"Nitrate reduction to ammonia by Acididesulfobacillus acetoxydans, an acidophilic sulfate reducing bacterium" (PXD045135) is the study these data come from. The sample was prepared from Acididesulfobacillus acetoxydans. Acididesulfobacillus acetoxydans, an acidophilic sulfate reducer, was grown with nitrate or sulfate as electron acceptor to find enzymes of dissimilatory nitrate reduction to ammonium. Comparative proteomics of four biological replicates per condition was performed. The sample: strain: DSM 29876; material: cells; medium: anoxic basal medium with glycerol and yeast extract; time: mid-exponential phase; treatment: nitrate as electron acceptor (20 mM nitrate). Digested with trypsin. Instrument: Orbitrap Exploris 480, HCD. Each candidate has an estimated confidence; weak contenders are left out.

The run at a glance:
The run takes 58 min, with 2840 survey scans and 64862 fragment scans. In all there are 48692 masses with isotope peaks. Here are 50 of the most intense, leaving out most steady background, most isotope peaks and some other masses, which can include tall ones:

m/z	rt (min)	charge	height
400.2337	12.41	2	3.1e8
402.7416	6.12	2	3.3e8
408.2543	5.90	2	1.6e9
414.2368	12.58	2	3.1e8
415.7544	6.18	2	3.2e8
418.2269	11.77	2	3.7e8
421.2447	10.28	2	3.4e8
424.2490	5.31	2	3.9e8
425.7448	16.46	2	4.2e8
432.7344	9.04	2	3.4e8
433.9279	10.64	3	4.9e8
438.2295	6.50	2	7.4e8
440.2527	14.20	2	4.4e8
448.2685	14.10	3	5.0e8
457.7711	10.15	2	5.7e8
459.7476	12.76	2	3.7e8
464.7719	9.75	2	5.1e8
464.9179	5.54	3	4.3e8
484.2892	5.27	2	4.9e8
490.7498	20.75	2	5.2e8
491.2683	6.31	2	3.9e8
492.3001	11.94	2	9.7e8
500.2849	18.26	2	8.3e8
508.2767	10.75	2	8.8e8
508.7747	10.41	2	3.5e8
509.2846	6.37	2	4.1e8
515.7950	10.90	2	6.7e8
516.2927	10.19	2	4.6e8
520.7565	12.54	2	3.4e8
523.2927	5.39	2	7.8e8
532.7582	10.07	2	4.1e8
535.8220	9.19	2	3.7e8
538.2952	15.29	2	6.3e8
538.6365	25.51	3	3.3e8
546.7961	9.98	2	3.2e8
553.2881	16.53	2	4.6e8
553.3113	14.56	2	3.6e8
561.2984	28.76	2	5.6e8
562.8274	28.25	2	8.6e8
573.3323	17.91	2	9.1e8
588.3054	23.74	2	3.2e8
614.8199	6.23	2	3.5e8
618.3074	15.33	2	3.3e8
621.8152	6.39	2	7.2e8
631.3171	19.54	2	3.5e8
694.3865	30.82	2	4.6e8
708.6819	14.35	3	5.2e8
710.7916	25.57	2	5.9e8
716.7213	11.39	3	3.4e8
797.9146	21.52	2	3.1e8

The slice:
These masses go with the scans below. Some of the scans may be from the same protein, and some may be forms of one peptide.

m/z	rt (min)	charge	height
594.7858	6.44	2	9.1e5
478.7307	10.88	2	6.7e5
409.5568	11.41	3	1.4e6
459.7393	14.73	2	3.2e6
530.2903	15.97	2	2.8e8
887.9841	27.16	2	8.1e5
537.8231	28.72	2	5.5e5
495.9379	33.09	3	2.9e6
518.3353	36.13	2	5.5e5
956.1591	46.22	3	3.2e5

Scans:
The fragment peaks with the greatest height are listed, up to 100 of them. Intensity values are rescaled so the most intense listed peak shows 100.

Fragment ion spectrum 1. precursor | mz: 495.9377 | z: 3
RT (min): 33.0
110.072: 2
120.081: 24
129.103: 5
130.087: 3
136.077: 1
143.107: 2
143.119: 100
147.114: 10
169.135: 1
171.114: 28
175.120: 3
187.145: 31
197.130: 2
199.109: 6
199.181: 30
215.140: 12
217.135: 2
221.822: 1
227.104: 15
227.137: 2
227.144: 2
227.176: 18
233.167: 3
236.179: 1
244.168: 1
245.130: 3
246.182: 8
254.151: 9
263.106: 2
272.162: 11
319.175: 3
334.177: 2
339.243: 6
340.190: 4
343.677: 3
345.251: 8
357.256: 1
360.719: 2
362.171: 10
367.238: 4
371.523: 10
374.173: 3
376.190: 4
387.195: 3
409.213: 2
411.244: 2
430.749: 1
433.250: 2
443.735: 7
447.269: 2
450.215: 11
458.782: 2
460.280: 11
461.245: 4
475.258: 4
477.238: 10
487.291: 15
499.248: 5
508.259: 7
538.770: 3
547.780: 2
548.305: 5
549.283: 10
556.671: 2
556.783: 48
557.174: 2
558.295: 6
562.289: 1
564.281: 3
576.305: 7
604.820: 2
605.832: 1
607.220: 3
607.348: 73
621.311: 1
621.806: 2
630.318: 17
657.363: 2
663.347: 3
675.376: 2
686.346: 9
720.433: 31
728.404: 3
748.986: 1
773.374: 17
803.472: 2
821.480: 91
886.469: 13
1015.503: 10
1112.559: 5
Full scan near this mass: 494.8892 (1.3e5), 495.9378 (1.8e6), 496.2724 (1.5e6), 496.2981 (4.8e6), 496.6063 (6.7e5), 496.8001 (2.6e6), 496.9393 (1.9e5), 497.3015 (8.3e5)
Identified fragments: y1+ 175.120, y3+ 319.175, y4+ 450.215, y5+ 549.283, y6+ 686.346, y6++ 343.677, y7+ 773.374, y7++ 387.195, y8+ 886.469, y8++ 443.735, y9+ 1015.503, y9++ 508.259, y10+ 1112.559, y10++ 556.783, y10+++ 371.523, y11++ 630.318, b2+ 227.176, y2-NH3+ 245.130, y9-H2O++ 499.248, y10-H2O++ 547.780, y11-H2O++ 621.311, y11-NH3++ 621.806, a2+ 199.181, internal PEL 340.190, internal FPE 374.173, internal PELSH 564.281, internal PELSHV 663.347, immonium H 110.072, immonium F 120.081
Peptide candidates:
* LLFPELSHVMGSR (99%)
Protein: Cysteine-rich domain protein (DEACI_1099, A0A8S0XAX6)
Probably mixed in: GITIFDVVK/2 at m/z 496.30, with y1+ 147.114, b2+ 171.114, y2+ 246.182, b3+ 272.162, y3+ 345.251, y4+ 460.280, y5+ 607.348, y6+ 720.433, y7+ 821.480

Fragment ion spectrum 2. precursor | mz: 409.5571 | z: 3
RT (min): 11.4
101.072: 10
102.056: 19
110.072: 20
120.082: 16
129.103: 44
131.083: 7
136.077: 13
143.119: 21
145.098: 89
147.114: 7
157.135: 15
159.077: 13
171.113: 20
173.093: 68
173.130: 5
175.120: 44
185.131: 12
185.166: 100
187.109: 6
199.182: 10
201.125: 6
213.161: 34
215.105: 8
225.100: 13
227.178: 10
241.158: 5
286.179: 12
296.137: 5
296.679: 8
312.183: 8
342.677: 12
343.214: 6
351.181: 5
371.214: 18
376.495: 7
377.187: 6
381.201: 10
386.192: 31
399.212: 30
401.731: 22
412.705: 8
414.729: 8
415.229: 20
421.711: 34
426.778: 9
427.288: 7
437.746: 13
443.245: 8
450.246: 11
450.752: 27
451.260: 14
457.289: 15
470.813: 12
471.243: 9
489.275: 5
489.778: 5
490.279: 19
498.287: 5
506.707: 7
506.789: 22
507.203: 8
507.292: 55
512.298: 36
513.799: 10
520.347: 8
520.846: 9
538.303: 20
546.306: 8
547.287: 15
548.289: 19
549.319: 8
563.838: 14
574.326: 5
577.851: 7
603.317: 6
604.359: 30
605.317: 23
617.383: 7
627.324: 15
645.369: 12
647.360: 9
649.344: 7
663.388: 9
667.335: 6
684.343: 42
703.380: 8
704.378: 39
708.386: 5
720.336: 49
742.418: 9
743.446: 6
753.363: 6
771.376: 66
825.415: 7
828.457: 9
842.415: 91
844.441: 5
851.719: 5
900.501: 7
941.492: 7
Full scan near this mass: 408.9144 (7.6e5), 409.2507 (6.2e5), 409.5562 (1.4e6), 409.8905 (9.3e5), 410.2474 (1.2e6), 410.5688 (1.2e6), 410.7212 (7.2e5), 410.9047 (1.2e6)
Identified fragments: y1+ 175.120, y2+ 312.183, y3+ 399.212, y4+ 512.298, y5+ 627.324, y6+ 684.343, y6++ 342.677, y7+ 771.376, y7++ 386.192, y8+ 842.415, y8++ 421.711, y9+ 941.492, y9++ 471.243, b2+ 173.093, b3+ 286.179, b9+ 828.457, y3-H2O+ 381.201, y7-H2O+ 753.363, y7-H2O++ 377.187, y8-H2O++ 412.705, a2+ 145.098, immonium H 110.072
Peptide candidates:
* TALVASGDLSHR (99%)
Protein: Catalytic LigB subunit of aromatic ring-opening dioxygenase (DEACI_1292, A0A8S0W7D9)

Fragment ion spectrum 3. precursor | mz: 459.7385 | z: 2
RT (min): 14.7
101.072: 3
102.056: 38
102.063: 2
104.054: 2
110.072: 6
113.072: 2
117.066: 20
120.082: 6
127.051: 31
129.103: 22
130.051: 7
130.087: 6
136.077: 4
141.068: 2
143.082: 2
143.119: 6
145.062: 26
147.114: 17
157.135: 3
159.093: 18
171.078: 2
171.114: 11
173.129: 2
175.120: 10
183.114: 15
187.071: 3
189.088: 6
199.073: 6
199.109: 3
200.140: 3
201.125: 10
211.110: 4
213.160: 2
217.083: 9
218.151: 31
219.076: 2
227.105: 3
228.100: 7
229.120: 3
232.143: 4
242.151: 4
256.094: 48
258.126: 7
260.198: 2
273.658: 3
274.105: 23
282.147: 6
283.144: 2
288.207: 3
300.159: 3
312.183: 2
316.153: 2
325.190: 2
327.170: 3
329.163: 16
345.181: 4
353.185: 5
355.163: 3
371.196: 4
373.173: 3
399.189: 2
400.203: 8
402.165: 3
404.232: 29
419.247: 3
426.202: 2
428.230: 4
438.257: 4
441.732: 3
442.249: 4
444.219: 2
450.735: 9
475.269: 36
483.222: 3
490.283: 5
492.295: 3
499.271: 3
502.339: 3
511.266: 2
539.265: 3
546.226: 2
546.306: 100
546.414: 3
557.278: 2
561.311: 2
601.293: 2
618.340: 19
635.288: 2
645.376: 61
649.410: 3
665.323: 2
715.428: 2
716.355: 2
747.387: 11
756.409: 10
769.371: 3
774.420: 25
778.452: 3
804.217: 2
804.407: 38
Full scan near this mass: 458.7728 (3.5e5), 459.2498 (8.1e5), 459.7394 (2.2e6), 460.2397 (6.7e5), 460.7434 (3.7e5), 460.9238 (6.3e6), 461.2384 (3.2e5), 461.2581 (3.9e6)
Identified fragments: y1+ 147.114, y2+ 218.151, y3+ 404.232, y4+ 475.269, y5+ 546.306, y5++ 273.658, y6+ 645.376, y7+ 774.420, b2+ 145.062, b3+ 274.105, b4+ 373.173, y1-H2O+ 129.103, y1-NH3+ 130.087, y2-H2O+ 200.140, y2-NH3+ 201.125, y7-H2O+ 756.409, b2-H2O+ 127.051, b3-H2O+ 256.094, b4-H2O+ 355.163, b5-H2O+ 426.202, a2+ 117.066, a4+ 345.181, p-H2O++ 450.735, internal AA 143.082, internal SE-CO 189.088, internal SE-H2O 199.073, internal EV-H2O 211.110, internal SE 217.083, internal EV 229.120, internal VAA 242.151, internal AW 258.126, internal SEV 316.153, internal AAW 329.163, internal EVAA 371.196, internal AAWA 400.203, internal VAAW 428.230, immonium E 102.056, immonium W 159.093
Peptide candidates:
* GSEVAAWAK (99%)
Protein: Cysteine-rich domain protein (DEACI_1099, A0A8S0XAX6)
Probably mixed in: IGEGAAMIR/2 at m/z 459.25, with b2+ 171.114, y1+ 175.120, y2+ 288.207, b3+ 300.159, y3+ 419.247, y4+ 490.283, y6+ 618.340, y7+ 747.387, y8+ 804.407

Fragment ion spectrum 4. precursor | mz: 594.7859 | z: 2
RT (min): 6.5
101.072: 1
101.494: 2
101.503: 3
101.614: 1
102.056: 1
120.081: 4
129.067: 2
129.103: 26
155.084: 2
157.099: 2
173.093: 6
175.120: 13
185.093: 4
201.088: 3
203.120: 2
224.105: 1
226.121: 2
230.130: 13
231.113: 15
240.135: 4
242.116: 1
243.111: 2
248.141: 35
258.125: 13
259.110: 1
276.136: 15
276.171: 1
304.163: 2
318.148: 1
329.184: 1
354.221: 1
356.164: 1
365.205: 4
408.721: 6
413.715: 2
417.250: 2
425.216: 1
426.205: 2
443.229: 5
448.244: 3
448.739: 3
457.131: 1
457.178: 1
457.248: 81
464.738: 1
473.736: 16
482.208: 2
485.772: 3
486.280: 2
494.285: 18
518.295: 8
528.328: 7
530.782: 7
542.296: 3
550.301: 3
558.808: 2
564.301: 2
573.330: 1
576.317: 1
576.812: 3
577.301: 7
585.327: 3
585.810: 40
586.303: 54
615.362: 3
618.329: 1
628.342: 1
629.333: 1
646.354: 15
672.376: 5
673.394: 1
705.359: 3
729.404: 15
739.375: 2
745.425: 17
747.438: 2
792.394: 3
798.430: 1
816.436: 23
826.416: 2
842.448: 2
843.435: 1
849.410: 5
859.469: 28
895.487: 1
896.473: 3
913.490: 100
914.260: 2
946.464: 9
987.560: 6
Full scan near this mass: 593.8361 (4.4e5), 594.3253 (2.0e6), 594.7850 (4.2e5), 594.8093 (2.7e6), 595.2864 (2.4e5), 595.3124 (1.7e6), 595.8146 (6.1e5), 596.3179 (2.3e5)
Identified fragments: y1+ 175.120, y5+ 618.329, y6+ 705.359, y7+ 792.394, y8+ 849.410, y8++ 425.216, y9+ 946.464, y9++ 473.736, b2+ 129.067, b3+ 243.111, y9-H2O++ 464.738, a2+ 101.072, immonium E 102.056
Peptide candidates:
* AGNPGSSESNLR (90%)
Protein: Bifunctional protein NCOAT (DEACI_2630, A0A8S0WGM1)
Probably mixed in: QFPSGGSPQKR/2 at m/z 594.81, with b2+ 276.136, y4+ 528.328, y5+ 615.362, y7+ 729.404, y8+ 816.436, y9+ 913.490

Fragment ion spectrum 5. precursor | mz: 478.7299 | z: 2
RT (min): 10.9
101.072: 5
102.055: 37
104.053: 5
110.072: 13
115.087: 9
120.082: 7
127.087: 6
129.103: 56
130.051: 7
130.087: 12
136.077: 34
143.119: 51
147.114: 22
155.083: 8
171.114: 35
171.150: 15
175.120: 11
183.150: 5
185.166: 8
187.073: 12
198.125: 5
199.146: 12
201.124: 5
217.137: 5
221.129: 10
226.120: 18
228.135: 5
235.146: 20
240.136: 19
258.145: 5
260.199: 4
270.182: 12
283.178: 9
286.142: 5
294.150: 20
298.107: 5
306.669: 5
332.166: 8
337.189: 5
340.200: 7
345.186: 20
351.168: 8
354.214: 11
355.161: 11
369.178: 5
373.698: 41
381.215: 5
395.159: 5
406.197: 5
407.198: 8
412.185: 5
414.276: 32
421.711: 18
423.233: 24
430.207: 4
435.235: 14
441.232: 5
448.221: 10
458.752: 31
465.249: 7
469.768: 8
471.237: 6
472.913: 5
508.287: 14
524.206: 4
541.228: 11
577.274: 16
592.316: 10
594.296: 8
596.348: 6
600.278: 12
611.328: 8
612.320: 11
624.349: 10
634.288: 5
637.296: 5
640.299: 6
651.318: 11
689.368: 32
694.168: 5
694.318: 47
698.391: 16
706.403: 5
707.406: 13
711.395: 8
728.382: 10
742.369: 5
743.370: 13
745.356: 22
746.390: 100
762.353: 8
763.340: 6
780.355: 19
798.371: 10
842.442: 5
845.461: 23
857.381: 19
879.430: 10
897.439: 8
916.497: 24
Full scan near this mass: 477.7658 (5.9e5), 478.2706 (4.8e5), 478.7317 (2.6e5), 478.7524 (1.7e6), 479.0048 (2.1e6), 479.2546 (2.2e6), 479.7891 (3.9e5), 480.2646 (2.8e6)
Identified fragments: y1+ 175.120, y3+ 435.235, y5+ 637.296, y6+ 694.318, y7+ 857.381, b4+ 407.198, a2+ 235.146, immonium Y 136.077
Peptide candidates:
* VYGSDYPR (90%)
Protein: Bifunctional protein NCOAT (DEACI_2630, A0A8S0WGM1)
Probably mixed in: EKPQEGEVVAVGPGKMEK/4 at m/z 478.75, with y1+ 147.114, b2+ 258.145, y5+ 592.316, y6+ 689.368, y7+ 746.390, b7+ 798.371, y8+ 845.461, b8+ 897.439, y9+ 916.497

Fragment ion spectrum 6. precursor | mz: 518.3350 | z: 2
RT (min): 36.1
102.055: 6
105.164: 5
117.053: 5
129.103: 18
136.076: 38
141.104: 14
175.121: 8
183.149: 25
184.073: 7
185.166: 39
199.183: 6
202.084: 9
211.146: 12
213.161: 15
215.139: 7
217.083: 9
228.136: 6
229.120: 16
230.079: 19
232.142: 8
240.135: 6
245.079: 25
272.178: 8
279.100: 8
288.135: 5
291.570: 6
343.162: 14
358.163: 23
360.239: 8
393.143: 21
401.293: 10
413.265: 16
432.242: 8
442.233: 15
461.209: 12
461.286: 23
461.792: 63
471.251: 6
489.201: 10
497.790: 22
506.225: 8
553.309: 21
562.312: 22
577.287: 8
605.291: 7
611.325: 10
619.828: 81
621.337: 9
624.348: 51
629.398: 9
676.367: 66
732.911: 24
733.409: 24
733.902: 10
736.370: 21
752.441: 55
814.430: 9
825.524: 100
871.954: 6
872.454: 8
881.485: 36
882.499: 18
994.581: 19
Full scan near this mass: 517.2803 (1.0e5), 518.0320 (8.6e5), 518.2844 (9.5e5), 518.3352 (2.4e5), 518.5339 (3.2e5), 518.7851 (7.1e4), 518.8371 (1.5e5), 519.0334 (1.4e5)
Identified fragments: y1+ 175.121, y3+ 401.293, y5+ 629.398, y7+ 825.524, y7++ 413.265, y8++ 461.792, b2+ 211.146, a2+ 183.149
Peptide candidates:
* LPPVLDLIR (98%)
Protein: Cysteine-rich domain protein (DEACI_1099, A0A8S0XAX6)
Probably mixed in: VLNDYLLDELEKYTKRG/4 at m/z 518.03, with b2+ 213.161, y2+ 232.142, y3+ 360.239, b4+ 442.233, y4+ 461.286, y5+ 624.348, y6+ 752.441, y7+ 881.485, y8+ 994.581

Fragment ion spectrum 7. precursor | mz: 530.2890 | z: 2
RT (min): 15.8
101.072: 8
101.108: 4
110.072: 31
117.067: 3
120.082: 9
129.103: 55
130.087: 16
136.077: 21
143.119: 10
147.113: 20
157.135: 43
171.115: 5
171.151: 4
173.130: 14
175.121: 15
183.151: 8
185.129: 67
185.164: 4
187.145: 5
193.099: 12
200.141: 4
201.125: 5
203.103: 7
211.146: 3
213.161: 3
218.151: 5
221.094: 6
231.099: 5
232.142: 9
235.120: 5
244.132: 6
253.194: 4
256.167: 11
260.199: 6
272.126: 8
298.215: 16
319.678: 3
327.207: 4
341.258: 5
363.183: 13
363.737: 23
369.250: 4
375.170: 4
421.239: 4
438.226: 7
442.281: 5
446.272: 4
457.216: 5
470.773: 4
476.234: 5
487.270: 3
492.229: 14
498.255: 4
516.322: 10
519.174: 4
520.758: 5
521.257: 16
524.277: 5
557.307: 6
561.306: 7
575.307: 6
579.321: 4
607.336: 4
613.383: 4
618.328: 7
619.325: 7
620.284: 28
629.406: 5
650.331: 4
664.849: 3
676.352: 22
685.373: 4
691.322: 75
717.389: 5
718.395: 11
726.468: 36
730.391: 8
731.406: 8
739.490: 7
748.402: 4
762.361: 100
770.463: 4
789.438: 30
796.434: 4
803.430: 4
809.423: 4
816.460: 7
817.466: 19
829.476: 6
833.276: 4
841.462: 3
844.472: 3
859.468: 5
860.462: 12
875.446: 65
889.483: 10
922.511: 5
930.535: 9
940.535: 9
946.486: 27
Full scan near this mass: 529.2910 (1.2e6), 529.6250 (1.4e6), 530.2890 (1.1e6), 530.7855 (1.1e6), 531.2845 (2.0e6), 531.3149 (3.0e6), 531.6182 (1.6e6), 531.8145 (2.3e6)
Identified fragments: y1+ 175.121, y3+ 363.183, y4+ 492.229, y5+ 620.284, y6+ 691.322, y7+ 762.361, y8+ 875.446, y8++ 438.226, y9+ 946.486, b2+ 185.129, b3+ 298.215, b4+ 369.250, a2+ 157.135, internal ALA 256.167, internal ALAA 327.207, immonium Q 101.072
Peptide candidates:
* LALAAQEGMR (99%)
Protein: Catalytic LigB subunit of aromatic ring-opening dioxygenase (DEACI_1292, A0A8S0W7D9)
Probably mixed in: KLVVSLADGR/2 at m/z 529.33, with y2+ 232.142, b3+ 341.258, y6+ 618.328, y7+ 717.389, y8+ 816.460

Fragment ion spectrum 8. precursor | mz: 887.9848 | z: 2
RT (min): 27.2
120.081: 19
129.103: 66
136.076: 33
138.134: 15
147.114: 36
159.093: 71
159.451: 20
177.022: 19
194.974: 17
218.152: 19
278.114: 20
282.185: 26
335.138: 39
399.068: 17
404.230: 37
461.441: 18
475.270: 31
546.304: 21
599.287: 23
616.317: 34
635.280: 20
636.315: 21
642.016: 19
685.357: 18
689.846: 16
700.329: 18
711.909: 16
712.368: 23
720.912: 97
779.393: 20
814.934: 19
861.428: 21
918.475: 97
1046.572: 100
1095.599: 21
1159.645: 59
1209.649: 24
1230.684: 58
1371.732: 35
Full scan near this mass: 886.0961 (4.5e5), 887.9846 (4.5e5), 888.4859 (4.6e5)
Relative to scan 3, this peptide measures about 856.49 Da heavier. The peaks in common include scan 3's y1+, y2+, y3+, y4+ and y5+.
Identified fragments: y1+ 147.114, y2+ 218.152, y3+ 404.230, y4+ 475.270, y5+ 546.304, y9+ 918.475, y10+ 1046.572, y11+ 1159.645, y12+ 1230.684, y14++ 720.912, b3+ 335.138, b6+ 616.317, b14+ 1371.732, b16++ 814.934, y1-H2O+ 129.103, y14-H2O++ 711.909, b6-NH3+ 599.287, b7-NH3+ 712.368, internal PLA 282.185, immonium Y 136.076, immonium W 159.093
Peptide candidates:
* YGNPLALKGSEVAAWAK (99%)
Protein: Cysteine-rich domain protein (DEACI_1099, A0A8S0XAX6)

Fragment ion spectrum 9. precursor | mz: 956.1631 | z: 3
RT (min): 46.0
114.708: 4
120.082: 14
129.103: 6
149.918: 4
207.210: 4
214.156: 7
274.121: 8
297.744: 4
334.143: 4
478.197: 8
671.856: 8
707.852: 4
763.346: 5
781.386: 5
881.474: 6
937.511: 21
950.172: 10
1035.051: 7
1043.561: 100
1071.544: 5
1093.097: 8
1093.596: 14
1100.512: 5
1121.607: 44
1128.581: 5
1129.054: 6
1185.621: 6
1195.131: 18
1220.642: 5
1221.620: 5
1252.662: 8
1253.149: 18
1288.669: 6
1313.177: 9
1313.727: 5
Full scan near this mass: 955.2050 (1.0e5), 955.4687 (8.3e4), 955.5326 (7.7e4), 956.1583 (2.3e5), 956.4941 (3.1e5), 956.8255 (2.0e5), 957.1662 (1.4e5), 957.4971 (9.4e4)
Identified fragments: y12++ 671.856, y17++ 937.511, y19++ 1043.561, y20++ 1093.097, y21++ 1121.607, y22++ 1195.131, y23++ 1252.662, b5+ 478.197, y19-NH3++ 1035.051, b3-H2O+ 274.121, b8-H2O+ 763.346, p-H2O+++ 950.172, internal FAD 334.143, immonium F 120.082, y20++ M+1 1093.596
Peptide candidates:
* GSFADFGVPDLSLAFPNDGRLVESLSR (90%)
Protein: Catalytic LigB subunit of aromatic ring-opening dioxygenase (DEACI_1292, A0A8S0W7D9)

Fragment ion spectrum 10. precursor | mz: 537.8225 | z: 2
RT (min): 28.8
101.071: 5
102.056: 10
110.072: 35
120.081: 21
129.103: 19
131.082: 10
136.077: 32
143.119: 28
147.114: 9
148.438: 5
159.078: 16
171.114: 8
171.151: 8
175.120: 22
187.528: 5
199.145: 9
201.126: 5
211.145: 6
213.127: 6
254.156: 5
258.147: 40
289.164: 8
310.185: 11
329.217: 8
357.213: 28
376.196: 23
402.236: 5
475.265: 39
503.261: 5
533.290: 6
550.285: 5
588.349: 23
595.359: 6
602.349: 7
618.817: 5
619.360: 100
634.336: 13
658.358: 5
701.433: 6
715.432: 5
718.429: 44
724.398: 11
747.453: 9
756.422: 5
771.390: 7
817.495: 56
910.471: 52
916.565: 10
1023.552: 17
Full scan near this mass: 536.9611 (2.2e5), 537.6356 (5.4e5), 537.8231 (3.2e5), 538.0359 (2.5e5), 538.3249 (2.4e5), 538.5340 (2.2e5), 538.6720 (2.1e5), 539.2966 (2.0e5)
Identified fragments: y1+ 175.120, y5+ 619.360, y5++ 310.185, y6+ 718.429, y7+ 817.495, y8+ 916.565, b2+ 159.078, b3+ 258.147, b4+ 357.213, a2+ 131.082, internal AV-CO 143.119, internal AV 171.114, internal VV-CO 171.151, internal VV 199.145, internal PL 211.145, immonium F 120.081
Peptide candidates:
* SAVVVPLFSR (99%)
Protein: histidine kinase (DEACI_2089, A0A8S0WFX3)
Probably mixed in: RPELVEADIIVSGGR/3 at m/z 537.64, with y3+ 289.164, y4+ 376.196, y5+ 475.265, y6+ 588.349, b5+ 595.359, y7+ 701.433, b6+ 724.398, b8+ 910.471, b9+ 1023.552

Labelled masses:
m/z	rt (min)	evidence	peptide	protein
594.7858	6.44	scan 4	AGNPGSSESNLR	Bifunctional protein NCOAT (A0A8S0WGM1)
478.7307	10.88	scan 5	VYGSDYPR	Bifunctional protein NCOAT (A0A8S0WGM1)
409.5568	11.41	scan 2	TALVASGDLSHR	Catalytic LigB subunit of aromatic ring-opening dioxygenase (A0A8S0W7D9)
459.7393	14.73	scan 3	GSEVAAWAK	Cysteine-rich domain protein (A0A8S0XAX6)
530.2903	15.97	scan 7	LALAAQEGMR	Catalytic LigB subunit of aromatic ring-opening dioxygenase (A0A8S0W7D9)
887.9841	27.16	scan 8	YGNPLALKGSEVAAWAK	Cysteine-rich domain protein (A0A8S0XAX6)
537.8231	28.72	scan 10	SAVVVPLFSR	histidine kinase (A0A8S0WFX3)
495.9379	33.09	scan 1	LLFPELSHVMGSR	Cysteine-rich domain protein (A0A8S0XAX6)
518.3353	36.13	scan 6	LPPVLDLIR	Cysteine-rich domain protein (A0A8S0XAX6)
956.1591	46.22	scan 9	GSFADFGVPDLSLAFPNDGRLVESLSR	Catalytic LigB subunit of aromatic ring-opening dioxygenase (A0A8S0W7D9)

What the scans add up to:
- Scans 1, 3, 6 and 8: 4 peptides of Cysteine-rich domain protein (DEACI_1099, A0A8S0XAX6). These scans cover residues 7-15, 21-37 and 266-278 of its 327 residues.
- Scans 2, 7 and 9: 3 peptides of Catalytic LigB subunit of aromatic ring-opening dioxygenase (DEACI_1292, A0A8S0W7D9). These scans cover residues 76-102, 162-173 and 225-234 of its 423 residues.
- Scans 4 and 5: 2 peptides of Bifunctional protein NCOAT (DEACI_2630, A0A8S0WGM1). These scans cover residues 209-216 and 418-429 of its 520 residues.